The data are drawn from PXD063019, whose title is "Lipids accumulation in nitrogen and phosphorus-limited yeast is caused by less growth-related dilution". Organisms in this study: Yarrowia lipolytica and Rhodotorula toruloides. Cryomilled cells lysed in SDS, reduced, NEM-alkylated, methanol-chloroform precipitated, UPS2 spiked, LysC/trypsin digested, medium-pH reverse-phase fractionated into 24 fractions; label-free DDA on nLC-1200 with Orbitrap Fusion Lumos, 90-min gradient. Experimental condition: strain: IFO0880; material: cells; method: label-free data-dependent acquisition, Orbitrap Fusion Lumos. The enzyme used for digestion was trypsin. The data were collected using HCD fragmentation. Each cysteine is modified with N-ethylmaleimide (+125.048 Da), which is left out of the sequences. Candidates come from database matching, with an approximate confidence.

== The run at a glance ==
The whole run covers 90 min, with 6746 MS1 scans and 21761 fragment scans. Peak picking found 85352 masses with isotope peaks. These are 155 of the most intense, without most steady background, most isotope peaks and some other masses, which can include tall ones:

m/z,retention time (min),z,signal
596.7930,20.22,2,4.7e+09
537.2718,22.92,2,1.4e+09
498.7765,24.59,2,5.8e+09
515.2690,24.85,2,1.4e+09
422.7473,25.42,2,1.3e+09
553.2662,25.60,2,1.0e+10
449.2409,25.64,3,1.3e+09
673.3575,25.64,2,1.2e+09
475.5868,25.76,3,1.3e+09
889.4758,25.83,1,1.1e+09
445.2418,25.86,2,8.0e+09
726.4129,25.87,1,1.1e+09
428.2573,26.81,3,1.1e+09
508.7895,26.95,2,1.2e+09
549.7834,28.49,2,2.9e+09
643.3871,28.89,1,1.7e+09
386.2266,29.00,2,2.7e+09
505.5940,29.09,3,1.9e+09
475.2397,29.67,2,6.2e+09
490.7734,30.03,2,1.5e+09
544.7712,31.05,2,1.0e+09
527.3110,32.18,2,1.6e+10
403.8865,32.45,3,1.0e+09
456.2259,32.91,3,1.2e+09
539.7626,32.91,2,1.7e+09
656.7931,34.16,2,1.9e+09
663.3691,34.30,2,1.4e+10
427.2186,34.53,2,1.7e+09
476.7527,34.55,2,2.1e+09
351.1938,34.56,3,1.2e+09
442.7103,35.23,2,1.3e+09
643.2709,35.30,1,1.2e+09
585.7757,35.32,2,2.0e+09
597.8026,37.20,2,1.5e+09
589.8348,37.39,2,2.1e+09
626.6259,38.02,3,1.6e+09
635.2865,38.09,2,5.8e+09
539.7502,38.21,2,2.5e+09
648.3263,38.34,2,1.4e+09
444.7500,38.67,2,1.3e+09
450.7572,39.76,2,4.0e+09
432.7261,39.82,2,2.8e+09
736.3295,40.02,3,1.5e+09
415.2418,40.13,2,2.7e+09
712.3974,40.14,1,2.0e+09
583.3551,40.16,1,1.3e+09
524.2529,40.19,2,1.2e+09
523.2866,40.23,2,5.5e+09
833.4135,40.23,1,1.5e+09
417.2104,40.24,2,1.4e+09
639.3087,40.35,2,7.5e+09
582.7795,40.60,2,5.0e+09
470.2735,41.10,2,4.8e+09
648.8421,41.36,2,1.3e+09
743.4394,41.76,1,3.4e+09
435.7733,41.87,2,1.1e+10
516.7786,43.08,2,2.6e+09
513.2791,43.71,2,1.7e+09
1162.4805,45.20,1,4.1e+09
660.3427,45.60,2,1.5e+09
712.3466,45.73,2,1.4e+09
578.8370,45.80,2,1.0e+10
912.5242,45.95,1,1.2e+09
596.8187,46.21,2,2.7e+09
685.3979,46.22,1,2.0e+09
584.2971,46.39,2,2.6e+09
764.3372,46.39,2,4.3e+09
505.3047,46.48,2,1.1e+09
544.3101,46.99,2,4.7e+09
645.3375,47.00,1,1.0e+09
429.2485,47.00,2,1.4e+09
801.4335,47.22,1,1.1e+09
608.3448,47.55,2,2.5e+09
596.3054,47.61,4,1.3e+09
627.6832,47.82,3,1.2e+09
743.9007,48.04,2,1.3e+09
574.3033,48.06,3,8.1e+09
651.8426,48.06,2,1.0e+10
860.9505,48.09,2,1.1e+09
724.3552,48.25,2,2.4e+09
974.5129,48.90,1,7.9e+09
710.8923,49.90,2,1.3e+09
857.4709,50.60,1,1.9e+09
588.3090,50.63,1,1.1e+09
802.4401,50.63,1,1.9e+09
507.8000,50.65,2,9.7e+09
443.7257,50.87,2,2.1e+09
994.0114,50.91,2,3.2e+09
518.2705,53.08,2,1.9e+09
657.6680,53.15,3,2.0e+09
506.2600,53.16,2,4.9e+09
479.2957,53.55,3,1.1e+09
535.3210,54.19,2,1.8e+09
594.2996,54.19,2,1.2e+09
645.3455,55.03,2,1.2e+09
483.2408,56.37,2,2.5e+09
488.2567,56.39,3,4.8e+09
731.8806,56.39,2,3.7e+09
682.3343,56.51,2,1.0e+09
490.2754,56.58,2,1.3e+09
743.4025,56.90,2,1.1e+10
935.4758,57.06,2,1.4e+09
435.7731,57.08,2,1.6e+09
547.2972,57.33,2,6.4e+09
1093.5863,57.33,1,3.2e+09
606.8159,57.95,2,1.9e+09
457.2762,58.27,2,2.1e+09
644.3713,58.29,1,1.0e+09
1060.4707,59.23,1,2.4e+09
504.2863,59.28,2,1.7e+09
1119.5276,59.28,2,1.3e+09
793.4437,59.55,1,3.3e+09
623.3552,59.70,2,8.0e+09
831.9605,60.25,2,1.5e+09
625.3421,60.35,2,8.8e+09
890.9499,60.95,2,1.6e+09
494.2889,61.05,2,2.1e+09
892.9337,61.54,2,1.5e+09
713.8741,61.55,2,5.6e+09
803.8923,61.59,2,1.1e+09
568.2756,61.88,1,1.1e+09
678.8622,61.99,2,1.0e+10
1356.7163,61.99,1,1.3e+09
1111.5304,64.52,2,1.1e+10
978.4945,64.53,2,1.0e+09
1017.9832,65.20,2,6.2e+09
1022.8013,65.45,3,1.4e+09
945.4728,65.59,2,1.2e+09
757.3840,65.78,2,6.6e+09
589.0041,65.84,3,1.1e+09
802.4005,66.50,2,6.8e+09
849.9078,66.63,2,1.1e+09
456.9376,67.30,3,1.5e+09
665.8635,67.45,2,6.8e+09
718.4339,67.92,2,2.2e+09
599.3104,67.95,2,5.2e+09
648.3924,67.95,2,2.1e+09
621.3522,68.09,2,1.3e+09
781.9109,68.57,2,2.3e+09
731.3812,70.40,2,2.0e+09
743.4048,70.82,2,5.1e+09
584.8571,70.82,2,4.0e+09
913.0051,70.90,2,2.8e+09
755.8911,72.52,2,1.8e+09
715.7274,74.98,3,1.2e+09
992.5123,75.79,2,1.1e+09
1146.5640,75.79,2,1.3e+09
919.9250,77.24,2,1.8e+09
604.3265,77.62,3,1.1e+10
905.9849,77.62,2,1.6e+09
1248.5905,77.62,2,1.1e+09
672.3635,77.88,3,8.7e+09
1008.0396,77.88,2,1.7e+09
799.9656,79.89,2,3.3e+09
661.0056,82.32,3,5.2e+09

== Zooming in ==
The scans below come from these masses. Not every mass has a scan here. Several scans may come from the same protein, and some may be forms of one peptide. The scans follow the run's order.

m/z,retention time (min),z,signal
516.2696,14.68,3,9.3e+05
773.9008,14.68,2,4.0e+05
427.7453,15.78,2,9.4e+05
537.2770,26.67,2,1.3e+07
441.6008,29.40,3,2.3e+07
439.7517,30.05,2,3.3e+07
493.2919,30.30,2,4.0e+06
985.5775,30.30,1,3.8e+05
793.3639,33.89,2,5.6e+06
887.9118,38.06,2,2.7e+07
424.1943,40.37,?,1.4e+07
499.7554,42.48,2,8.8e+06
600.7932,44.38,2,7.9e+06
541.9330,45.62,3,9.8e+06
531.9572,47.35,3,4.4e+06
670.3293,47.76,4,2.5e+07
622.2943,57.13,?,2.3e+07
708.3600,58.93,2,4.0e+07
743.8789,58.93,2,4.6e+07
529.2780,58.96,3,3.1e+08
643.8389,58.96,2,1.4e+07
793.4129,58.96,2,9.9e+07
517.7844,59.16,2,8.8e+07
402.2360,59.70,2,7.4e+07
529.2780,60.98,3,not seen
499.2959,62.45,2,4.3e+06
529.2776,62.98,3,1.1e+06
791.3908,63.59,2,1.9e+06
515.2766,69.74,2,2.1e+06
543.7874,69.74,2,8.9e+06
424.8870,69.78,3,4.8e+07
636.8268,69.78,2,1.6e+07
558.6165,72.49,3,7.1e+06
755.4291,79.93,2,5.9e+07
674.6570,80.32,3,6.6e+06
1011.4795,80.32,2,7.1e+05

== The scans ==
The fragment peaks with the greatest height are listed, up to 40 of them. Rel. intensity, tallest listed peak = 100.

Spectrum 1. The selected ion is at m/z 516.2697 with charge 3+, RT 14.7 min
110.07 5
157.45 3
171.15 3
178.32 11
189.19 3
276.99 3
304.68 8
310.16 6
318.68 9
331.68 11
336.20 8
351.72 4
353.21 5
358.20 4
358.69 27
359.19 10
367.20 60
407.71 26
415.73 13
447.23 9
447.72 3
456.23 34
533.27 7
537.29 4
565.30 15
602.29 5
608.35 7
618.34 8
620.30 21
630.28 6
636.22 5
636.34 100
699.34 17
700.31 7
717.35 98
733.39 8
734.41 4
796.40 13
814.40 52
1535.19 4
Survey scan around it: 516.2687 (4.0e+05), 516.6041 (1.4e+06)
Possible peptides:
* VVHTQAPPPSASNNK	high, 99%
Interpreted peaks: 636.34 (b6); 717.35 (y7); 367.20 (b7^2); 814.40 (y8); 456.23 (y9^2); 358.69 (b7-17^2); 407.71 (y8^2); 620.30 (y6); 699.34 (y7-18); 565.30 (b5); 796.40 (y8-18); 415.73 (b8^2); 318.68 (b6^2); 447.23 (y9-18^2); 618.34 (b6-18); 336.20 (b3); 533.27 (y5); 608.35 (a6); 310.16 (b6-17^2); 110.07 (immonium H); 602.29 (y6-18); 358.20 (b7-18^2); 171.15 (a2); 447.72 (y9-17^2)

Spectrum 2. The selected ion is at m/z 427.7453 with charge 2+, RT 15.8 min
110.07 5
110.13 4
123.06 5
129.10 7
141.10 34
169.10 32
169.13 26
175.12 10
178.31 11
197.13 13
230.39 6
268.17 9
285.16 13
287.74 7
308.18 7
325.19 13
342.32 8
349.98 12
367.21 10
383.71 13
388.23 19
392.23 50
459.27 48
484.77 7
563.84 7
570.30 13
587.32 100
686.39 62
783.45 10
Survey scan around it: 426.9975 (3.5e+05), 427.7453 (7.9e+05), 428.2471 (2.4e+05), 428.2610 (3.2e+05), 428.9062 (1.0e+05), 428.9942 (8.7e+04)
Possible peptides:
* APVQAAAAR	high, 99%
Interpreted peaks: 587.32 (y6); 686.39 (y7); 392.23 (y8^2); 459.27 (y5); 141.10 (a2); 169.10 (b2); 169.13 (internal-PV-28); 388.23 (y4); 325.19 (internal-PVQ); 570.30 (y6-17); 197.13 (internal-PV); 383.71 (y8-17^2); 783.45 (y8); 175.12 (y1); 268.17 (b3)

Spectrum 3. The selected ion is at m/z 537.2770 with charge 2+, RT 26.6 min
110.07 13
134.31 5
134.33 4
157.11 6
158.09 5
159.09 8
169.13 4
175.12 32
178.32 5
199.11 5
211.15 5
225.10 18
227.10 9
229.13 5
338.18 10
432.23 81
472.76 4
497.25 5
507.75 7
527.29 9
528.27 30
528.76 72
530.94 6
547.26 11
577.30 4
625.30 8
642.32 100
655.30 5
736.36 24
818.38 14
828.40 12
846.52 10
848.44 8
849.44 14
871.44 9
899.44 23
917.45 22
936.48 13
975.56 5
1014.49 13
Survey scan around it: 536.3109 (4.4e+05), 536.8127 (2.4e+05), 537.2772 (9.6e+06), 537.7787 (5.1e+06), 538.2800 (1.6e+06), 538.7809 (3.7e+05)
Possible peptides:
* RVAAEDWAR	high, 99%
Interpreted peaks: 642.32 (b6); 432.23 (y3); 528.76 (precursor-17^2); 175.12 (y1); 528.27 (precursor-18^2); 899.44 (b8); 917.45 (y8); 818.38 (y7); 828.40 (b7); 547.26 (y4); 527.29 (b5); 871.44 (a8); 159.09 (immonium W); 625.30 (b6-17); 157.11 (y1-18); 158.09 (y1-17); 229.13 (y2-17)

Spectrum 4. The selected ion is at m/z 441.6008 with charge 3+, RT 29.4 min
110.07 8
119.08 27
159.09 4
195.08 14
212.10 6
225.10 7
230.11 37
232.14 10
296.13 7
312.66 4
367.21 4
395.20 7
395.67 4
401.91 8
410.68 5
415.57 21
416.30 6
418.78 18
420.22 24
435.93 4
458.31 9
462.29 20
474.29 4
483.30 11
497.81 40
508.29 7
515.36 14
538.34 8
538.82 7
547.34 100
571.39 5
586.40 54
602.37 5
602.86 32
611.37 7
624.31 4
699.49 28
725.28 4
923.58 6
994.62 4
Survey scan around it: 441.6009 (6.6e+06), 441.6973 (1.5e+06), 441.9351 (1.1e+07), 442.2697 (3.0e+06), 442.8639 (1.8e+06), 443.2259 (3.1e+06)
Possible peptides:
* TQVASHIAVLRK	high, 99%
Interpreted peaks: 547.34 (y10^2); 586.40 (y5); 497.81 (y9^2); 230.11 (b2); 602.86 (y11-17^2); 699.49 (y6); 462.29 (y8^2); 418.78 (y7^2); 515.36 (y4); 110.07 (immonium H); 538.34 (y10-18^2); 395.20 (internal-VASH); 225.10 (internal-SH); 296.13 (internal-ASH); 611.37 (y11^2); 212.10 (b2-18); 923.58 (y8); 416.30 (y3); 602.37 (y11-18^2); 312.66 (b6^2); 435.93 (precursor-17^3); 624.31 (b6); 994.62 (y9)

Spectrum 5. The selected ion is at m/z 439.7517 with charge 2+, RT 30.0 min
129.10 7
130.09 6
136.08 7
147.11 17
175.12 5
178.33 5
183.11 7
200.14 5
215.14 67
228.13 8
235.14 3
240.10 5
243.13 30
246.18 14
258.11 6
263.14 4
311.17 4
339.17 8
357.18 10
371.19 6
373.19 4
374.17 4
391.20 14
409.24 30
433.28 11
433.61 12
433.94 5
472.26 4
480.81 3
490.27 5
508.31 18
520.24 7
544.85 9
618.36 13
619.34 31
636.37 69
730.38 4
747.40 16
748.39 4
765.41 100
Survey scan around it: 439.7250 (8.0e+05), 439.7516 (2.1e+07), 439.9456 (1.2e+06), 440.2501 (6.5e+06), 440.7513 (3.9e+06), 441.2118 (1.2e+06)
Possible peptides:
* IEQVYVK	high, 99%
Interpreted peaks: 765.41 (y6); 636.37 (y5); 215.14 (a2); 619.34 (y5-17); 243.13 (b2); 409.24 (y3); 508.31 (y4); 147.11 (y1); 747.40 (y6-18); 246.18 (y2); 391.20 (internal-QVY); 357.18 (internal-EQV); 228.13 (internal-QV); 339.17 (internal-EQV-18); 129.10 (y1-18); 136.08 (immonium Y); 520.24 (internal-EQVY); 371.19 (b3); 130.09 (y1-17); 258.11 (internal-EQ); 490.27 (internal-QVYV); 240.10 (internal-EQ-18); 200.14 (internal-QV-28); 748.39 (y6-17); 263.14 (internal-VY); 235.14 (internal-VY-28)

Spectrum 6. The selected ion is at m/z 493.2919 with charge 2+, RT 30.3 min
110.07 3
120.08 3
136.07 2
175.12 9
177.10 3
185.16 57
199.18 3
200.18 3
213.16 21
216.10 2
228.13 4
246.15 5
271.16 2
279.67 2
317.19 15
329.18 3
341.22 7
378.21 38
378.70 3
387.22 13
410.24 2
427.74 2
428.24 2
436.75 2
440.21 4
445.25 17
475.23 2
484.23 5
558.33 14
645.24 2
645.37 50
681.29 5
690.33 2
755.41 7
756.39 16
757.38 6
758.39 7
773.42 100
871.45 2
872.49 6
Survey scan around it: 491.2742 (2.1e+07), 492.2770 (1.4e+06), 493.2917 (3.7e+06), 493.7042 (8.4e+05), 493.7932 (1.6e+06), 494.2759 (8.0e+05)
Possible peptides:
* LVQSLQAAR	high, 99%
Interpreted peaks: 773.42 (y7); 185.16 (a2); 645.37 (y6); 378.21 (y7-18^2); 213.16 (b2); 445.25 (y4); 756.39 (y7-17); 317.19 (y3); 558.33 (y5); 387.22 (y7^2); 175.12 (y1); 341.22 (b3); 755.41 (y7-18); 872.49 (y8); 246.15 (y2); 228.13 (internal-VQ); 378.70 (y7-17^2); 329.18 (internal-QSL); 216.10 (internal-QS); 428.24 (y8-17^2); 279.67 (y5^2); 410.24 (b4-18); 436.75 (y8^2); 271.16 (y5-17^2); 427.74 (y8-18^2)

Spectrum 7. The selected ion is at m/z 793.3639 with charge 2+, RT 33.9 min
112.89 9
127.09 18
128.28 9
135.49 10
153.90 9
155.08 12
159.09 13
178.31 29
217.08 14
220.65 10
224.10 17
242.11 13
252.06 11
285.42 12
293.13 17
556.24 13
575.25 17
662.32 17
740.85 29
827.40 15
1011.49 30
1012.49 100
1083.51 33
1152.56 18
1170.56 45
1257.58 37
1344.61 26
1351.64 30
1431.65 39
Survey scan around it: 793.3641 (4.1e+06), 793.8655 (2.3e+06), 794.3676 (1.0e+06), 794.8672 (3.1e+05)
Possible peptides:
* GPSSSSAPRPSPGWES	high, 99%
Interpreted peaks: 1012.49 (y9); 1170.56 (y11); 1431.65 (y14); 1257.58 (y12); 1083.51 (y10); 1351.64 (b14); 1011.49 (b11); 740.85 (b15^2); 1344.61 (y13); 1152.56 (y11-18); 127.09 (a2); 575.25 (y5); 224.10 (b3-18); 827.40 (b9); 217.08 (y2-18); 159.09 (immonium W); 556.24 (b7-18); 242.11 (b3); 155.08 (b2)

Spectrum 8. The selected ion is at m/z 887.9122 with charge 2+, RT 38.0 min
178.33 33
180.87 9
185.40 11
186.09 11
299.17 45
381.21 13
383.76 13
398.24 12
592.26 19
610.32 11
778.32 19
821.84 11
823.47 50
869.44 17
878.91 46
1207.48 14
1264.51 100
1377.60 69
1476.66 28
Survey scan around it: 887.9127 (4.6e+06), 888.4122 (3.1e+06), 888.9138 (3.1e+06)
Possible peptides:
* QGIVLGGENEGESSEGGR	fairly high, 90%
Interpreted peaks: 1264.51 (y13); 1377.60 (y14); 878.91 (precursor-18^2); 299.17 (b3); 1476.66 (y15); 778.32 (y8); 592.26 (y6); 1207.48 (y12); 381.21 (b4-17); 398.24 (b4); 186.09 (b2)

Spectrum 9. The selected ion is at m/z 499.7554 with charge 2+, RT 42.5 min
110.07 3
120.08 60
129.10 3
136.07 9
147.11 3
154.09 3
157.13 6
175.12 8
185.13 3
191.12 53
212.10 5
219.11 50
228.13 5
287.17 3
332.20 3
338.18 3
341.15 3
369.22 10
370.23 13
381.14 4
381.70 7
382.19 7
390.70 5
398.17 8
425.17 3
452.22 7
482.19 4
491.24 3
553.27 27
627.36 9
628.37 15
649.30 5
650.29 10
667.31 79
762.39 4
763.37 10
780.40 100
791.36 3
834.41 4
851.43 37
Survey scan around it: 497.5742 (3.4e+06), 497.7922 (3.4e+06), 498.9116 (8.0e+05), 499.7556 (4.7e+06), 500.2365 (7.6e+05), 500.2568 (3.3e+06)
Possible peptides:
* FALNTNYR	high, 99%
Interpreted peaks: 780.40 (y6); 667.31 (y5); 120.08 (immonium F); 191.12 (a2); 219.11 (b2); 851.43 (y7); 553.27 (y4); 650.29 (y5-17); 763.37 (y6-17); 136.07 (immonium Y); 175.12 (y1); 381.70 (y6-18^2); 452.22 (y3); 382.19 (y6-17^2); 157.13 (internal-AL-28); 390.70 (y6^2); 649.30 (y5-18); 228.13 (internal-LN); 762.39 (y6-18); 834.41 (y7-17); 332.20 (b3); 338.18 (y2); 185.13 (internal-AL); 491.24 (precursor-17^2)

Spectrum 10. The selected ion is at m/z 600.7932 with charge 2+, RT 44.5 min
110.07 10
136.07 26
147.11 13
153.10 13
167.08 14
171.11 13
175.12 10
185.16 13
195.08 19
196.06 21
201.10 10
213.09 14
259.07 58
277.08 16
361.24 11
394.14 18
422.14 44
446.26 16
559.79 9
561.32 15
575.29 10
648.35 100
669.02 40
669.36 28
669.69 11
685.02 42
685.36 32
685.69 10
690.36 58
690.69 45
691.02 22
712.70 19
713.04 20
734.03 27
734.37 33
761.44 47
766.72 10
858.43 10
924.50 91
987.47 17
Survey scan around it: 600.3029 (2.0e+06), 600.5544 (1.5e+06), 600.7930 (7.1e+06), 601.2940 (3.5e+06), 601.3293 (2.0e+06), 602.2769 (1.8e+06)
Possible peptides:
* EM[Oxidation]YLSEATLK	high, 99%
Interpreted peaks: 648.35 (y6); 924.50 (y8); 259.07 (b2-18); 761.44 (y7); 422.14 (b3-18); 136.07 (immonium Y); 277.08 (b2); 561.32 (y5); 213.09 (b2-64); 147.11 (y1); 361.24 (y3)

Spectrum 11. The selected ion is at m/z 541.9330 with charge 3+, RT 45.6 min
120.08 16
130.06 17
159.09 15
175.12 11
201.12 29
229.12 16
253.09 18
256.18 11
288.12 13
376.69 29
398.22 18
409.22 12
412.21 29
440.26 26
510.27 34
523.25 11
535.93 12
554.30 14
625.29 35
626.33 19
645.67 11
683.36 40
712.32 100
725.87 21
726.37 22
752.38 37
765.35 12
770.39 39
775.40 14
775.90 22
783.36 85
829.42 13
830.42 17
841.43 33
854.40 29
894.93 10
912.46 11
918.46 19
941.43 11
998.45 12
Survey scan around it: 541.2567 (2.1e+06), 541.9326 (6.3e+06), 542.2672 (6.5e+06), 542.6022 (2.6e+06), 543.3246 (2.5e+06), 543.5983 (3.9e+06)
Possible peptides:
* RVPSWGSAASDTFSR	high, 99%
Interpreted peaks: 712.32 (y6); 783.36 (y7); 683.36 (b6); 770.39 (b7); 752.38 (b7-18); 625.29 (y5); 510.27 (y4); 841.43 (b8); 412.21 (b8-18^2); 376.69 (b7-18^2); 854.40 (y8); 440.26 (b4); 626.33 (b5); 120.08 (b2-17^2); 159.09 (immonium W); 535.93 (precursor-18^3); 998.45 (y10); 409.22 (y3); 765.35 (y7-18); 941.43 (y9); 256.18 (b2); 175.12 (y1); 912.46 (b9)

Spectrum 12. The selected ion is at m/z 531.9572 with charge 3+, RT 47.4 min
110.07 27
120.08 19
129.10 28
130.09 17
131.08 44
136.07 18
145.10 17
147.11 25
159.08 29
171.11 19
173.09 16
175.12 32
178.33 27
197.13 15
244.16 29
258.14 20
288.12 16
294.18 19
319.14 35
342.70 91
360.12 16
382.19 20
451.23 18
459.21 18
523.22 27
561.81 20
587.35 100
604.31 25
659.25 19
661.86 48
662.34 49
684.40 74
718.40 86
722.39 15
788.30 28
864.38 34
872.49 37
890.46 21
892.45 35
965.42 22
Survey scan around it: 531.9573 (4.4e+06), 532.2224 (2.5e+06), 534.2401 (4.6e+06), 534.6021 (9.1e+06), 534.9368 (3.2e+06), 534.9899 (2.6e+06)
Possible peptides:
* SAIAEHLSTPPTLTR	high, 99%
Interpreted peaks: 587.35 (y5); 342.70 (y6^2); 718.40 (y13^2); 684.40 (y6); 661.86 (y12^2); 131.08 (a2); 872.49 (y8); 892.45 (b9-18); 175.12 (y1); 159.08 (b2); 244.16 (a3); 110.07 (immonium H); 561.81 (y10^2); 294.18 (y5^2); 451.23 (internal-IAEH); 722.39 (b7)

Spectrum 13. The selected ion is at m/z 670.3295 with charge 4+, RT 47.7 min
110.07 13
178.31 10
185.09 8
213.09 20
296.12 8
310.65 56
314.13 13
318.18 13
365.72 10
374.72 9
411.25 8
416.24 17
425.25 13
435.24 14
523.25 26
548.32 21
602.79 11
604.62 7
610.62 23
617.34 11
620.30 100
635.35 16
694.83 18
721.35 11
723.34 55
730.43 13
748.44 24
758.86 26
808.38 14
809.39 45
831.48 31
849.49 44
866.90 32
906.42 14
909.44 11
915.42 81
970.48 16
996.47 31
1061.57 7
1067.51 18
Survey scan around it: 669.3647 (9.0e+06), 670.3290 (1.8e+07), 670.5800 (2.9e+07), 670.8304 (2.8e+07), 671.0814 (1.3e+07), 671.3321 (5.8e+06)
Possible peptides:
* PSLHLSLTPDTAGPSHASTSTPSSSSR	high, 99%
Interpreted peaks: 620.30 (y6); 915.42 (y19^2); 310.65 (y6^2); 723.34 (y15^2); 809.39 (y17^2); 849.49 (b8); 866.90 (y18^2); 996.47 (y10); 831.48 (b8-18); 523.25 (y5); 758.86 (y16^2); 748.44 (b7); 610.62 (y19^3); 548.32 (b5); 213.09 (internal-PD); 694.83 (y14^2); 1067.51 (y11); 416.24 (b8-18^2); 635.35 (b6); 970.48 (b20-18^2); 808.38 (y8); 435.24 (b4); 906.42 (y19-18^2); 318.18 (b6^2); 425.25 (b8^2); 110.07 (immonium H); 730.43 (b7-18); 721.35 (y7); 909.44 (y9); 617.34 (b6-18); 602.79 (y12^2); 365.72 (b7-18^2); 374.72 (b7^2); 185.09 (b2); 1061.57 (b10)

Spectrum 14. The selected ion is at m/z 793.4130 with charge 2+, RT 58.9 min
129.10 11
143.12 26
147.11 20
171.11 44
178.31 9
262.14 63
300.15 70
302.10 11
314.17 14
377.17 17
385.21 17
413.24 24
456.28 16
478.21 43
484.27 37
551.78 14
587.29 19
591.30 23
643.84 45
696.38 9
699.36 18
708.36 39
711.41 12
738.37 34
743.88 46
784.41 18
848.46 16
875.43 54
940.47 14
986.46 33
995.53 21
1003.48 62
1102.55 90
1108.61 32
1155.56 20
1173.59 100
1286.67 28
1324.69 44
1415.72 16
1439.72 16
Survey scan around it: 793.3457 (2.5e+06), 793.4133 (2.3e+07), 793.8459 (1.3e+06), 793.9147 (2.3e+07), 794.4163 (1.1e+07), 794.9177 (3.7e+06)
Possible peptides:
* VAELAVQHFITDDK	high, 99%
Interpreted peaks: 1173.59 (y10); 1102.55 (y9); 300.15 (b3); 262.14 (y2); 1003.48 (y8); 875.43 (y7); 743.88 (y13^2); 643.84 (y11^2); 171.11 (b2); 1324.69 (b12); 478.21 (y4); 708.36 (y12^2); 484.27 (b5); 738.37 (y6); 986.46 (y8-17); 1108.61 (b10); 1286.67 (y11); 143.12 (a2); 413.24 (b4); 591.30 (y5); 995.53 (b9); 147.11 (y1); 587.29 (y10^2); 784.41 (precursor-18^2); 699.36 (y12-18^2); 377.17 (y3); 385.21 (internal-AELA); 848.46 (b8); 1439.72 (b13); 456.28 (a5); 1415.72 (y12); 551.78 (y9^2); 314.17 (internal-AEL); 711.41 (b7); 129.10 (y1-18)

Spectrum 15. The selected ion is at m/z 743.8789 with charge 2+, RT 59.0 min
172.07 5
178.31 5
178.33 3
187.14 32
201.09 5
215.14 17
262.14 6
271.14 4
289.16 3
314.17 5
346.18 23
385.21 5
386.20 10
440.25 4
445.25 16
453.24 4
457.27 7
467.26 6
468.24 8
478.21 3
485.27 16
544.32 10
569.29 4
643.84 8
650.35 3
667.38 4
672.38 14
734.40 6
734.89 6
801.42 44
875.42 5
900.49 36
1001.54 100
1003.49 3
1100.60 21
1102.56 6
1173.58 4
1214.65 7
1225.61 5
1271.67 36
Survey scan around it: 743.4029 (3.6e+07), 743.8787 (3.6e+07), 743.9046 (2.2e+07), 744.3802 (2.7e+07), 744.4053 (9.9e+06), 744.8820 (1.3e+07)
Against scan 14, this peptide measures about 99.07 Da lighter. The peaks in common include scan 14's y2, y4, y7, y8, y9, y10 and y11^2. Moved by the same mass: that scan's b3 to 201.09 (b2 here), b4 to 314.17 (b3 here), b5 to 385.21 (b4 here), b12 to 1225.61 (b11 here).
Possible peptides:
* AELAVQHFITDDK	fairly high, 90%
Interpreted peaks: 643.84 (y11^2); 1102.56 (y9); 734.89 (precursor-18^2); 262.14 (y2); 314.17 (b3); 385.21 (b4); 201.09 (b2); 875.42 (y7); 1225.61 (b11); 1173.58 (y10); 478.21 (y4); 1003.49 (y8)

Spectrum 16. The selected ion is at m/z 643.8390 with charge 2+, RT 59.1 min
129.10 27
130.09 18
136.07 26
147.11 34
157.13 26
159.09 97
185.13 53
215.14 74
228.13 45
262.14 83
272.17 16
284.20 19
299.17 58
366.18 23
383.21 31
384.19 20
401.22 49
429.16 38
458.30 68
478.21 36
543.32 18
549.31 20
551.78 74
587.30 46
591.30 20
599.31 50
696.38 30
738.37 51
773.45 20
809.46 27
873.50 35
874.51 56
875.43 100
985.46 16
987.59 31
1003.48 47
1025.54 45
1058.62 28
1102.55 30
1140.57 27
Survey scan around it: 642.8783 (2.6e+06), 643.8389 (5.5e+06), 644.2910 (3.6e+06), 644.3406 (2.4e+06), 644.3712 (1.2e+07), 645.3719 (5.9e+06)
Against scan 15, the neutral mass is about 200.08 Da lighter. Recurring here: scan 15's y2, y4, y7, y8 and y9. Moved by the same mass: scan 15's b4 to 185.13 (b2 here), b11 to 1025.54 (b9 here).
Possible peptides:
* LAVQHFITDDK	high, 99%
Interpreted peaks: 875.43 (y7); 262.14 (y2); 551.78 (y9^2); 215.14 (internal-IT); 299.17 (internal-AVQ); 185.13 (b2); 738.37 (y6); 1003.48 (y8); 587.30 (y10^2); 228.13 (internal-VQ); 1025.54 (b9); 478.21 (y4); 147.11 (y1); 696.38 (b6); 1102.55 (y9); 129.10 (y1-18); 1140.57 (b10); 809.46 (b7); 157.13 (a2); 591.30 (y5); 549.31 (b5); 284.20 (b3); 130.09 (y1-17); 985.46 (y8-18)

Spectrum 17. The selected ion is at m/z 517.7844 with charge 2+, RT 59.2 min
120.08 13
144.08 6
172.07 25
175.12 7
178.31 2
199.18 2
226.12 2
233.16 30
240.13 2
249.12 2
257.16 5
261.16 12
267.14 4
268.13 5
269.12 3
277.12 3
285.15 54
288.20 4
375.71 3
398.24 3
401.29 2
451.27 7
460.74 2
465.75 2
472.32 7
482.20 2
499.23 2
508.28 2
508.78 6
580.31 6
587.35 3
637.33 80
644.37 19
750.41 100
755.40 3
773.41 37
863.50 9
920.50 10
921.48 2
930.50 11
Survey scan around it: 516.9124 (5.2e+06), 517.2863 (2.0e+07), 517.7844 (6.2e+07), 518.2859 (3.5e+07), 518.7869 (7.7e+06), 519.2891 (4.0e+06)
Possible peptides:
* NGLLGEYIR	high, 99%
Interpreted peaks: 750.41 (y6); 637.33 (y5); 285.15 (b3); 172.07 (b2); 863.50 (y7); 451.27 (y3); 175.12 (y1); 508.78 (precursor-18^2); 144.08 (a2); 580.31 (y4); 268.13 (b3-17); 257.16 (a3); 288.20 (y2); 267.14 (b3-18); 398.24 (b4); 375.71 (y6^2)

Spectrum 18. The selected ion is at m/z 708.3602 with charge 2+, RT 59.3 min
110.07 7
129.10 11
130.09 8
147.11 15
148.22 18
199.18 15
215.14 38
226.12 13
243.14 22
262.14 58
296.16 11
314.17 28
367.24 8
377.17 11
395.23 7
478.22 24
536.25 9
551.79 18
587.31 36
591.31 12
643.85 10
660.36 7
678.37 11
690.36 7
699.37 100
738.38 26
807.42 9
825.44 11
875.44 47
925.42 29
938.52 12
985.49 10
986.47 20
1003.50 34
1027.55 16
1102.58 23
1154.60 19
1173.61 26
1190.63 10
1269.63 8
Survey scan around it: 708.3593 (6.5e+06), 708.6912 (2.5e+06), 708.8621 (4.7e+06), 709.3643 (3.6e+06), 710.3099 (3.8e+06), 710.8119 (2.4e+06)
Compared with scan 15, the neutral mass is about 71.04 Da lighter. The two peak together, so the shorter may have broken off the longer in the ion source. Shared peaks include that scan's y2, y4, y7, y8, y9 and y11^2. Moved by the same mass: that scan's b3 to 243.14 (b2 here), b4 to 314.17 (b3 here).
Possible peptides:
* ELAVQHFITDDK	high, 99%
Interpreted peaks: 699.37 (precursor-18^2); 262.14 (y2); 875.44 (y7); 215.14 (a2); 587.31 (y10^2); 1003.50 (y8); 314.17 (b3); 1173.61 (y10); 738.38 (y6); 478.22 (y4); 1102.58 (y9); 243.14 (b2); 986.47 (y8-17); 1154.60 (b10); 551.79 (y9^2); 147.11 (y1); 938.52 (b8); 591.31 (y5); 825.44 (b7); 296.16 (b3-18); 377.17 (y3); 129.10 (y1-18); 678.37 (b6); 643.85 (y11^2); 985.49 (y8-18); 807.42 (b7-18); 130.09 (y1-17); 1269.63 (b11); 110.07 (immonium H); 660.36 (b6-18); 395.23 (b4-18)

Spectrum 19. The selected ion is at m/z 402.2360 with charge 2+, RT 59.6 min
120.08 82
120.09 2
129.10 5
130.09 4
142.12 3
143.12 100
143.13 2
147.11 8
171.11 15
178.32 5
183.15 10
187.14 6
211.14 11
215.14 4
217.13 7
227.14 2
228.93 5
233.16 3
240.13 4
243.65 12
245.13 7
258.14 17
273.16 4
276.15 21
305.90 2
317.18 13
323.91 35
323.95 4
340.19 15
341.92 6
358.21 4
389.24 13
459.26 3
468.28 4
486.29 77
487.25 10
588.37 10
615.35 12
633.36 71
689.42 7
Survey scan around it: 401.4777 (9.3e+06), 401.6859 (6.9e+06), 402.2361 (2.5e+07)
Possible peptides:
* GLFPLEK	medium, 80%
Interpreted peaks: 143.12 (a2); 120.08 (immonium F); 486.29 (y4); 633.36 (y5); 276.15 (y2); 258.14 (y2-18); 340.19 (internal-PLE); 171.11 (b2); 389.24 (y3); 317.18 (y5^2); 243.65 (y4^2); 615.35 (y5-18); 211.14 (internal-PL); 487.25 (internal-FPLE); 183.15 (internal-PL-28); 147.11 (y1); 245.13 (internal-FP); 217.13 (internal-FP-28); 129.10 (y1-18); 468.28 (y4-18); 130.09 (y1-17)

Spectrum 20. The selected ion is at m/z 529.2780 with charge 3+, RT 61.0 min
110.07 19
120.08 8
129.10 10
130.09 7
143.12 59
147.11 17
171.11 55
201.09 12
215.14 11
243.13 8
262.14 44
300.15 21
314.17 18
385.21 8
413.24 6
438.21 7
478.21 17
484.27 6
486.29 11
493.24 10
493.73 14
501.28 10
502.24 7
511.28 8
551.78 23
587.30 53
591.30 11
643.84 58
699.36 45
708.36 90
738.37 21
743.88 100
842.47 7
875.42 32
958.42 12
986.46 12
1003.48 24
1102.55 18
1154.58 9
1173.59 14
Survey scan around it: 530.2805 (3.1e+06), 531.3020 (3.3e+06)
The same neutral mass as scan 14, in a different charge state, but 2 min later. Recurring here: scan 14's y8, y9, y9^2, y10, y10^2, y11^2, y12^2 and y13^2.
Possible peptides:
* VAELAVQHFITDDK	high, 99%
Interpreted peaks: 743.88 (y13^2); 708.36 (y12^2); 143.12 (a2); 643.84 (y11^2); 171.11 (b2); 587.30 (y10^2); 699.36 (y12-18^2); 262.14 (y2); 875.42 (y7); 1003.48 (y8); 551.78 (y9^2); 738.37 (y6); 300.15 (b3); 110.07 (immonium H); 314.17 (internal-AEL); 1102.55 (y9); 478.21 (y4); 147.11 (y1); 493.73 (y8-17^2); 1173.59 (y10); 201.09 (internal-AE); 986.46 (y8-17); 215.14 (internal-IT); 591.30 (y5); 129.10 (y1-18); 493.24 (y8-18^2); 120.08 (immonium F); 385.21 (internal-AELA); 243.13 (internal-EL); 438.21 (y7^2); 130.09 (y1-17); 502.24 (y8^2); 484.27 (b5); 413.24 (b4)

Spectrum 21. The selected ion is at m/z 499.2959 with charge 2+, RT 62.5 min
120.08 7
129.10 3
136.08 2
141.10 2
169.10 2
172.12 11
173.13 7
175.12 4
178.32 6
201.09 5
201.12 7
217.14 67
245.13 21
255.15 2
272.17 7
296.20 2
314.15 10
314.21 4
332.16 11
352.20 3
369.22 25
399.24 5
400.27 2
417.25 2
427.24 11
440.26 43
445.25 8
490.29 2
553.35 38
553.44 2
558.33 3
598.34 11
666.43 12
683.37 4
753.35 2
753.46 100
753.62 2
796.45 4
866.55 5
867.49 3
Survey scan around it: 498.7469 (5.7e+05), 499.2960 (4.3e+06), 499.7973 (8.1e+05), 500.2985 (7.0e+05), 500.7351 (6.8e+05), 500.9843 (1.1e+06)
Possible peptides:
* MISLIAPPR	high, 99%
Interpreted peaks: 753.46 (y7); 217.14 (a2); 440.26 (y4); 553.35 (y5); 369.22 (y3); 245.13 (b2); 666.43 (y6); 427.24 (b4-18); 332.16 (b3); 314.15 (b3-18); 445.25 (b4); 201.12 (internal-IS); 272.17 (y2); 173.13 (internal-IS-28); 866.55 (y8); 314.21 (internal-ISL); 175.12 (y1); 352.20 (y3-17); 558.33 (b5); 169.10 (internal-AP); 255.15 (y2-17); 296.20 (internal-ISL-18); 141.10 (internal-AP-28); 417.25 (a4); 490.29 (precursor-18^2)

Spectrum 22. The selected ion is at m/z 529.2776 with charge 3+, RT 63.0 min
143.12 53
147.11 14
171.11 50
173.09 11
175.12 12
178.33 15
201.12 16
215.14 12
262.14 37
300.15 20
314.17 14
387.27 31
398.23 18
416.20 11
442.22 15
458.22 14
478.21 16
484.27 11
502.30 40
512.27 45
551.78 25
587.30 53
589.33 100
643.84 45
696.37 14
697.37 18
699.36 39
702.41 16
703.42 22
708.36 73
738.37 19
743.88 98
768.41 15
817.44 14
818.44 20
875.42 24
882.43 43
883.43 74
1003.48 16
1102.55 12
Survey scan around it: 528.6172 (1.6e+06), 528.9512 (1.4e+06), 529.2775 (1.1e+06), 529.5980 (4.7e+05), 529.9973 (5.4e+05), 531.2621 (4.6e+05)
The same neutral mass as scan 14, in a different charge state, but 4 min later. Recurring here: that scan's y7, y8, y9, y9^2, y10^2, y11^2, y12^2 and y13^2.
Possible peptides:
* VAELAVQHFITDDK	high, 99%
Interpreted peaks: 743.88 (y13^2); 708.36 (y12^2); 587.30 (y10^2); 143.12 (a2); 171.11 (b2); 643.84 (y11^2); 699.36 (y12-18^2); 262.14 (y2); 551.78 (y9^2); 875.42 (y7); 300.15 (b3); 738.37 (y6); 1003.48 (y8); 478.21 (y4); 147.11 (y1); 314.17 (internal-AEL); 1102.55 (y9); 215.14 (internal-IT); 484.27 (b5)
Likely interfering peptide: TTAHLTAADLSDLVR [z=3] - 175.12 (y1); 387.27 (y3); 502.30 (y4); 589.33 (y5); 696.37 (b7); 702.41 (y6); 817.44 (y7); 882.43 (b9)

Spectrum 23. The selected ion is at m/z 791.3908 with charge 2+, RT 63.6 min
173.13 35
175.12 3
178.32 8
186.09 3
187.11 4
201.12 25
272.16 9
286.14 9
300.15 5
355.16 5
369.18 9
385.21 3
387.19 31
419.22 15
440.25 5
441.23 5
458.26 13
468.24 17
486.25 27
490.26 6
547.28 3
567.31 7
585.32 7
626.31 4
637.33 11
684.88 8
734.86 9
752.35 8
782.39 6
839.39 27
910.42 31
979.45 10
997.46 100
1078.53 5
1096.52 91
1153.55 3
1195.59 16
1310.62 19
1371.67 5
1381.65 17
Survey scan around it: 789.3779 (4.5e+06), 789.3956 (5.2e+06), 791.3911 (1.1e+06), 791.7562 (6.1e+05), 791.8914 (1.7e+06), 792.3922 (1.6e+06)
Possible peptides:
* SLADVVSASDFAGTNK	high, 99%
Interpreted peaks: 997.46 (y10); 1096.52 (y11); 173.13 (a2); 910.42 (y9); 387.19 (b4); 486.25 (b5); 839.39 (y8); 201.12 (b2); 1310.62 (y13); 468.24 (b5-18); 1381.65 (y14); 1195.59 (y12); 419.22 (y4); 458.26 (a5); 637.33 (y6); 979.45 (y10-18); 369.18 (b4-18); 286.14 (internal-ADV); 272.16 (b3); 752.35 (y7); 585.32 (b6); 567.31 (b6-18); 490.26 (y5); 300.15 (internal-LAD); 187.11 (internal-VS); 385.21 (internal-ADVV)

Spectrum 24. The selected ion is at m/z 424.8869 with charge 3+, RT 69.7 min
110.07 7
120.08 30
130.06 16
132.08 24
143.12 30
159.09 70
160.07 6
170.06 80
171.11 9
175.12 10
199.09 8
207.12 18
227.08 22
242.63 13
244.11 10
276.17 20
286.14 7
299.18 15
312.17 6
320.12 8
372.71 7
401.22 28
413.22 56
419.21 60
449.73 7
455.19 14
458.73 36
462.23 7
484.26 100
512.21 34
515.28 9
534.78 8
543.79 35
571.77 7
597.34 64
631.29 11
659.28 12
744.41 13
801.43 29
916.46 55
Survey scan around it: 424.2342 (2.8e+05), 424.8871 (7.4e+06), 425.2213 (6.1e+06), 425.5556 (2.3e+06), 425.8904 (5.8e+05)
Possible peptides:
* WGLDGFLAHTR	high, 99%
Interpreted peaks: 484.26 (y4); 159.09 (immonium W); 597.34 (y5); 419.21 (precursor-17^3); 413.22 (y3); 916.46 (y8); 458.73 (y8^2); 543.79 (y10^2); 120.08 (immonium F); 143.12 (internal-GL-28); 801.43 (y7); 401.22 (y7^2); 276.17 (y2); 207.12 (y3^2); 299.18 (y5^2); 242.63 (y4^2); 744.41 (y6); 175.12 (y1); 244.11 (b2); 171.11 (internal-GL); 515.28 (y9^2); 534.78 (y10-18^2); 320.12 (internal-DGF); 372.71 (y6^2); 449.73 (y8-18^2); 110.07 (immonium H); 286.14 (internal-GLD)

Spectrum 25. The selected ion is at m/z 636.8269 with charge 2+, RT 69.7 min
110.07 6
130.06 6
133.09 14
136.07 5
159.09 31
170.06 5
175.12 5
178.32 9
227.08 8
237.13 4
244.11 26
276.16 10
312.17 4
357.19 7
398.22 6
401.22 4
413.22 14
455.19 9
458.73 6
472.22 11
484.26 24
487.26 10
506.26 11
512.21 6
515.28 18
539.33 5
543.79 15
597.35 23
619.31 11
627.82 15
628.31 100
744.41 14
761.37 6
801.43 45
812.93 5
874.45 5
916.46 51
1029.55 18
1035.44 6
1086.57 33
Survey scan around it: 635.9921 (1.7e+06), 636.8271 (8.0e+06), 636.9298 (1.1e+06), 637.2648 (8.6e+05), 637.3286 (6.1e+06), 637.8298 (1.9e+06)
The same neutral mass as scan 24, at another charge and at about the same time. Shared peaks include scan 24's y5, y6, y7, y7^2, y8, y8^2, y9^2 and y10^2.
Possible peptides:
* WGLDGFLAHTR	high, 99%
Interpreted peaks: 628.31 (precursor-17^2); 916.46 (y8); 801.43 (y7); 1086.57 (y10); 159.09 (immonium W); 244.11 (b2); 484.26 (y4); 597.35 (y5); 515.28 (y9^2); 1029.55 (y9); 627.82 (precursor-18^2); 543.79 (y10^2); 744.41 (y6); 413.22 (y3); 472.22 (b4); 276.16 (y2); 357.19 (b3); 110.07 (immonium H); 458.73 (y8^2); 175.12 (y1); 401.22 (y7^2)

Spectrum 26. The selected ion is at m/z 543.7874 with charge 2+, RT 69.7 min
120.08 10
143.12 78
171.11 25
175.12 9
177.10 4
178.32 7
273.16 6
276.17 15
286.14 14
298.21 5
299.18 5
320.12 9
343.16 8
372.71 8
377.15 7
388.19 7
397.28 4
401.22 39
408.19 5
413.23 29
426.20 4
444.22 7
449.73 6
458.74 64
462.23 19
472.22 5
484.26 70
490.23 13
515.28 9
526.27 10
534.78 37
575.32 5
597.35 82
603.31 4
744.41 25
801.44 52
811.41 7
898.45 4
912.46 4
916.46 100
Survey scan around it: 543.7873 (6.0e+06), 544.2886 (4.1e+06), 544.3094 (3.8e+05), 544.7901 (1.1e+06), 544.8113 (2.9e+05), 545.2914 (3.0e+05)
Against scan 24, the neutral mass is about 186.08 Da lighter. Shared peaks include scan 24's y5^2, y6, y6^2, y7, y7^2, y8, y8^2 and y9^2.
Possible peptides:
* GLDGFLAHTR	high, 99%
Interpreted peaks: 916.46 (y8); 597.35 (y5); 143.12 (a2); 484.26 (y4); 458.74 (y8^2); 801.44 (y7); 401.22 (y7^2); 534.78 (precursor-18^2); 413.23 (y3); 171.11 (b2); 744.41 (y6); 462.23 (a5); 276.17 (y2); 286.14 (b3); 490.23 (b5); 120.08 (immonium F); 175.12 (y1); 515.28 (y9^2); 320.12 (internal-DGF); 343.16 (b4); 372.71 (y6^2); 811.41 (b8); 449.73 (y8-18^2); 575.32 (a6); 299.18 (y5^2); 472.22 (b5-18); 898.45 (y8-18); 603.31 (b6); 912.46 (b9)

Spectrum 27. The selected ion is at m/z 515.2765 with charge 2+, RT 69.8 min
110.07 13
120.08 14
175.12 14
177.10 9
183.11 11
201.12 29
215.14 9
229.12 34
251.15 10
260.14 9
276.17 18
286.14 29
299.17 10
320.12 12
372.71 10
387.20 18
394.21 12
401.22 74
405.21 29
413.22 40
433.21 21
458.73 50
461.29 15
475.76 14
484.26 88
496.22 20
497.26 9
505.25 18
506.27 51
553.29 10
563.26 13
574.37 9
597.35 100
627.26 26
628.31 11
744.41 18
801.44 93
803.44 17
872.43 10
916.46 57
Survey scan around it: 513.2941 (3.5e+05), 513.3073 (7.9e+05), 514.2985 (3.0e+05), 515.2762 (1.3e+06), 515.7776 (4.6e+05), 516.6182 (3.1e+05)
Against scan 26, this peptide measures about 57.02 Da lighter. The two peak together, so the shorter may have broken off the longer in the ion source. Shared peaks include that scan's y5, y5^2, y6, y6^2, y7, y7^2, y8 and y8^2. Moved by the same mass: scan 26's b3 to 229.12 (b2 here), b4 to 286.14 (b3 here), b5 to 433.21 (b4 here).
Possible peptides:
* LDGFLAHTR	high, 99%
Interpreted peaks: 597.35 (y5); 801.44 (y7); 484.26 (y4); 401.22 (y7^2); 916.46 (y8); 506.27 (precursor-18^2); 458.73 (y8^2); 413.22 (y3); 229.12 (b2); 405.21 (a4); 201.12 (a2); 286.14 (b3); 433.21 (b4); 744.41 (y6); 276.17 (y2); 120.08 (immonium F); 175.12 (y1); 110.07 (immonium H); 320.12 (internal-DGF); 299.17 (y5^2); 372.71 (y6^2)

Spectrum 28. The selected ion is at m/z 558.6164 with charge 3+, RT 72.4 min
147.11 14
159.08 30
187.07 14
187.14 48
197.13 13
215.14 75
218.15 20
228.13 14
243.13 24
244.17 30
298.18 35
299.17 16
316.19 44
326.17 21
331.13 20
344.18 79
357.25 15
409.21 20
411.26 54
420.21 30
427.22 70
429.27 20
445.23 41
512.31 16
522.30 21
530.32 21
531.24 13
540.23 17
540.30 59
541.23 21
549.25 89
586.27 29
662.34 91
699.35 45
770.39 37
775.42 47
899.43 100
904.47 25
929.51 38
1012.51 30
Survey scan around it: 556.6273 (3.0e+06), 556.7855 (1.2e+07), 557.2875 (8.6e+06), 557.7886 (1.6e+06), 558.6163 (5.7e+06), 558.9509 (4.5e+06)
Possible peptides:
* FHTEALAELLESDAK	high, 99%
Interpreted peaks: 899.43 (b8); 662.34 (y6); 549.25 (y5); 775.42 (y7); 699.35 (b6); 770.39 (b7); 420.21 (y4); 1012.51 (b9); 586.27 (b5); 904.47 (y8); 218.15 (y2); 147.11 (y1); 531.24 (y5-18)

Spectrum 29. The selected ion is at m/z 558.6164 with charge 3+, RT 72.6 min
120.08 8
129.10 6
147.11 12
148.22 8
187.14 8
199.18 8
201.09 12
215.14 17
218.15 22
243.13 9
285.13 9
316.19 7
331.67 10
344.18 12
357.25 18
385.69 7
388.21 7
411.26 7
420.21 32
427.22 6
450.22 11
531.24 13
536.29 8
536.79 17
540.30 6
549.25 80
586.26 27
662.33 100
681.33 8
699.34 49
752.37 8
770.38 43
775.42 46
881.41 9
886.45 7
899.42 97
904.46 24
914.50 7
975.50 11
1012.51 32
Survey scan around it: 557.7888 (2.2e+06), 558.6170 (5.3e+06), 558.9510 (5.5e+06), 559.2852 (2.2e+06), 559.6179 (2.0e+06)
The same precursor as scan 28 and at about the same time. The peaks in common include scan 28's b9, y1, y2, y4, y5, y6, y7 and y8.
Possible peptides:
* FHTEALAELLESDAK	high, 99%
Interpreted peaks: 662.33 (y6); 899.42 (b8); 549.25 (y5); 699.34 (b6); 775.42 (y7); 770.38 (b7); 420.21 (y4); 1012.51 (b9); 586.26 (b5); 904.46 (y8); 218.15 (y2); 215.14 (internal-EL-28); 531.24 (y5-18); 147.11 (y1); 201.09 (internal-EA); 450.22 (b8^2); 975.50 (y9); 331.67 (y6^2); 881.41 (b8-18); 243.13 (internal-EL); 285.13 (b2); 752.37 (b7-18); 120.08 (immonium F); 681.33 (b6-18); 886.45 (y8-18); 385.69 (b7^2); 388.21 (y7^2); 129.10 (y1-18)

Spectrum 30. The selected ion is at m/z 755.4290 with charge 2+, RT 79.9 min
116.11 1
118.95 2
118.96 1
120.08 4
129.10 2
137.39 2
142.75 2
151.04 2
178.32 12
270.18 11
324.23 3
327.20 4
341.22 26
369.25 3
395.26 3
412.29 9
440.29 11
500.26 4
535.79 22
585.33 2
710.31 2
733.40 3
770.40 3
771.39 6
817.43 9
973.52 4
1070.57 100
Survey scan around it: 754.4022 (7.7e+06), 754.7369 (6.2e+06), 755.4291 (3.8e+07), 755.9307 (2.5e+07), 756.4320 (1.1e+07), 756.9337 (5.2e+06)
Possible peptides:
* GVLAVPGVGFLPNGGR	fairly high, 90%
Interpreted peaks: 1070.57 (y11); 341.22 (b4); 535.79 (y11^2); 440.29 (b5); 270.18 (b3); 817.43 (y8); 412.29 (a5); 120.08 (immonium F); 973.52 (y10); 500.26 (y5); 129.10 (a2)

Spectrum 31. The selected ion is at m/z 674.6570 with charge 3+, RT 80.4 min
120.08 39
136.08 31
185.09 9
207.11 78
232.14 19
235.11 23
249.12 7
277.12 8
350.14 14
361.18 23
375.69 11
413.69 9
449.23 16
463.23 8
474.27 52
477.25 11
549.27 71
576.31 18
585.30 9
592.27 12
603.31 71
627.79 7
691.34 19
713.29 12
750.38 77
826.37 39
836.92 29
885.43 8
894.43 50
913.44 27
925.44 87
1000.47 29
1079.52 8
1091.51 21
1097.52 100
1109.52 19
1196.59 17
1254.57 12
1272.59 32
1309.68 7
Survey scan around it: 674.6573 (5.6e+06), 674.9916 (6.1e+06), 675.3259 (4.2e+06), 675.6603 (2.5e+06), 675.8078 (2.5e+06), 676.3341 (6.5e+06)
Possible peptides:
* SFDPEHIVPSYFELEGR	high, 99%
Interpreted peaks: 1097.52 (y9); 925.44 (b8); 207.11 (a2); 750.38 (y6); 603.31 (y5); 549.27 (y9^2); 474.27 (y4); 894.43 (y15^2); 826.37 (b7); 120.08 (immonium F); 1272.59 (b11); 136.08 (immonium Y); 1000.47 (y8); 836.92 (y14^2); 913.44 (y7); 361.18 (y3); 235.11 (b2); 1091.51 (b10-18); 232.14 (y2); 1109.52 (b10); 576.31 (internal-PEHIV); 1196.59 (y10); 350.14 (b3); 1254.57 (b11-18); 713.29 (b6); 375.69 (y6^2); 477.25 (internal-PEHI); 413.69 (b7^2); 585.30 (y5-18); 185.09 (internal-PS); 463.23 (b8^2); 277.12 (internal-FE); 885.43 (y15-18^2); 1079.52 (y9-18); 249.12 (internal-FE-28); 1309.68 (y11); 627.79 (b11-18^2)

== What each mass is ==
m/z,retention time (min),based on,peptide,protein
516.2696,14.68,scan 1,VVHTQAPPPSASNNK,RHTO0S10e04896g1_1 (A0A061B6S8)
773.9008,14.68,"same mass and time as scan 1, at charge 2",VVHTQAPPPSASNNK,RHTO0S10e04896g1_1 (A0A061B6S8)
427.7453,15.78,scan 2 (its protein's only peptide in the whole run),APVQAAAAR,Proteophosphoglycan ppg4 (A0A0K3CR01) (rests on one peptide)
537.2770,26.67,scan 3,RVAAEDWAR,FGENESH: predicted gene_12.1 protein (A0A0K3CND5)
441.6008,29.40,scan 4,TQVASHIAVLRK,Citrate synthase (A0A0K3CQ20)
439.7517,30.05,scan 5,IEQVYVK,Exocyst complex component sec6 (A0A511KDW2)
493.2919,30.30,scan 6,LVQSLQAAR,RHTO0S10e04896g1_1 (A0A061B6S8)
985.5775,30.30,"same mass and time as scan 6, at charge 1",LVQSLQAAR,RHTO0S10e04896g1_1 (A0A061B6S8)
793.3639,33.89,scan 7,GPSSSSAPRPSPGWES,FGENESH: predicted gene_12.1 protein (A0A0K3CND5)
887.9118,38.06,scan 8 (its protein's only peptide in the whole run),QGIVLGGENEGESSEGGR,BY PROTMAP: gi|472584223|gb|EMS21829.1| DUF221 domain containing membrane protein [Rhodosporidium toruloides NP11] gi|647394451|emb|CDR35681.1| RHTO0S01e04764g1_1 [Rhodosporidium toruloides] (A0A0K3CLY2) (rests on one peptide)
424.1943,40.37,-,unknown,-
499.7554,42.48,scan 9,FALNTNYR,Protein mago nashi (A0A0K3CM30)
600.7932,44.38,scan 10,EM[Oxidation]YLSEATLK,Protein mago nashi (A0A0K3CM30)
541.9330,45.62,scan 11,RVPSWGSAASDTFSR,FGENESH: predicted gene_12.1 protein (A0A0K3CND5)
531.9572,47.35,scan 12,SAIAEHLSTPPTLTR,Exocyst complex component sec6 (A0A511KDW2)
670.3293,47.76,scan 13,PSLHLSLTPDTAGPSHASTSTPSSSSR,FGENESH: predicted gene_12.1 protein (A0A0K3CND5)
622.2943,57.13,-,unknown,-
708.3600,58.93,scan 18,ELAVQHFITDDK,RHTO0S10e04896g1_1 (A0A061B6S8)
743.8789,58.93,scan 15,AELAVQHFITDDK,RHTO0S10e04896g1_1 (A0A061B6S8)
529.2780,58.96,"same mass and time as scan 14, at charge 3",VAELAVQHFITDDK,RHTO0S10e04896g1_1 (A0A061B6S8)
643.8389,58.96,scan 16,LAVQHFITDDK,RHTO0S10e04896g1_1 (A0A061B6S8)
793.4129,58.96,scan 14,VAELAVQHFITDDK,RHTO0S10e04896g1_1 (A0A061B6S8)
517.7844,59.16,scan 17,NGLLGEYIR,Citrate synthase (A0A0K3CQ20)
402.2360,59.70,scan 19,GLFPLEK (uncertain),"BY PROTMAP: gi|472587131|gb|EMS24630.1| kynurenine/2-aminoadipate aminotransferase [Rhodosporidium toruloides NP11] gi|647394683|emb|CDR35916.1| RHTO0S01e10088g1_1 [Rhodosporidium toruloides] (A0A0K3CA58), if the peptide is right"
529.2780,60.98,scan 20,VAELAVQHFITDDK,RHTO0S10e04896g1_1 (A0A061B6S8)
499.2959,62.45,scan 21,MISLIAPPR,RHTO0S10e04896g1_1 (A0A061B6S8)
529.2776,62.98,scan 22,VAELAVQHFITDDK,RHTO0S10e04896g1_1 (A0A061B6S8)
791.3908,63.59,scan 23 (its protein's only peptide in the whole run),SLADVVSASDFAGTNK,"Proton-dependent oligopeptide transporter, POT family (A0A511KE27) (rests on one peptide)"
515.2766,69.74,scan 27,LDGFLAHTR,BY PROTMAP: gi|472587131|gb|EMS24630.1| kynurenine/2-aminoadipate aminotransferase [Rhodosporidium toruloides NP11] gi|647394683|emb|CDR35916.1| RHTO0S01e10088g1_1 [Rhodosporidium toruloides] (A0A0K3CA58)
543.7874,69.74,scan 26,GLDGFLAHTR,BY PROTMAP: gi|472587131|gb|EMS24630.1| kynurenine/2-aminoadipate aminotransferase [Rhodosporidium toruloides NP11] gi|647394683|emb|CDR35916.1| RHTO0S01e10088g1_1 [Rhodosporidium toruloides] (A0A0K3CA58)
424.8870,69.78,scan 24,WGLDGFLAHTR,BY PROTMAP: gi|472587131|gb|EMS24630.1| kynurenine/2-aminoadipate aminotransferase [Rhodosporidium toruloides NP11] gi|647394683|emb|CDR35916.1| RHTO0S01e10088g1_1 [Rhodosporidium toruloides] (A0A0K3CA58)
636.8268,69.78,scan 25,WGLDGFLAHTR,BY PROTMAP: gi|472587131|gb|EMS24630.1| kynurenine/2-aminoadipate aminotransferase [Rhodosporidium toruloides NP11] gi|647394683|emb|CDR35916.1| RHTO0S01e10088g1_1 [Rhodosporidium toruloides] (A0A0K3CA58)
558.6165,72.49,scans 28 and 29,FHTEALAELLESDAK,RHTO0S10e04896g1_1 (A0A061B6S8)
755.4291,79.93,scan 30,GVLAVPGVGFLPNGGR,BY PROTMAP: gi|472587131|gb|EMS24630.1| kynurenine/2-aminoadipate aminotransferase [Rhodosporidium toruloides NP11] gi|647394683|emb|CDR35916.1| RHTO0S01e10088g1_1 [Rhodosporidium toruloides] (A0A0K3CA58)
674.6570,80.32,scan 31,SFDPEHIVPSYFELEGR,BY PROTMAP: gi|472587131|gb|EMS24630.1| kynurenine/2-aminoadipate aminotransferase [Rhodosporidium toruloides NP11] gi|647394683|emb|CDR35916.1| RHTO0S01e10088g1_1 [Rhodosporidium toruloides] (A0A0K3CA58)
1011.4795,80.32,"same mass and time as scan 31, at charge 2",SFDPEHIVPSYFELEGR,BY PROTMAP: gi|472587131|gb|EMS24630.1| kynurenine/2-aminoadipate aminotransferase [Rhodosporidium toruloides NP11] gi|647394683|emb|CDR35916.1| RHTO0S01e10088g1_1 [Rhodosporidium toruloides] (A0A0K3CA58)

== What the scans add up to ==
- Scans 1, 6, 14, 15, 16, 18, 20, 21, 22, 28 and 29: 8 peptides of RHTO0S10e04896g1_1 (RHTO0S_10e04896g, A0A061B6S8). These scans cover residues 18-26, 32-40, 129-143, 203-216 and 340-354 of its 458 residues.
- Scans 3, 7, 11 and 13: 4 peptides of FGENESH: predicted gene_12.1 protein (FGENESH: predicted gene_12.1, A0A0K3CND5). These scans cover residues 10-51, 202-217 and 774-782 of its 788 residues.
- Scans 4 and 17: 2 peptides of Citrate synthase (FGENESH: predicted gene_15.240, A0A0K3CQ20). These scans cover residues 1256-1264 and 1274-1285 of its 1563 residues.
- Scans 5 and 12: 2 peptides of Exocyst complex component sec6 (Rt10032_c06g2588, A0A511KDW2). These scans cover residues 14-28 and 346-352 of its 1349 residues.
- Scans 9 and 10: 2 peptides of Protein mago nashi (FGENESH: predicted gene_7.502, A0A0K3CM30). These scans cover residues 34-41 and 49-58 of its 147 residues.
- Scans 24, 25, 26, 27, 30 and 31: 5 peptides of BY PROTMAP: gi|472587131|gb|EMS24630.1| kynurenine/2-aminoadipate aminotransferase [Rhodosporidium toruloides NP11] gi|647394683|emb|CDR35916.1| RHTO0S01e10088g1_1 [Rhodosporidium toruloides] (FGENESH: predicted gene_2.440, A0A0K3CA58). These scans cover residues 239-255, 318-328 and 391-406 of its 441 residues. Scan 19 may belong here too.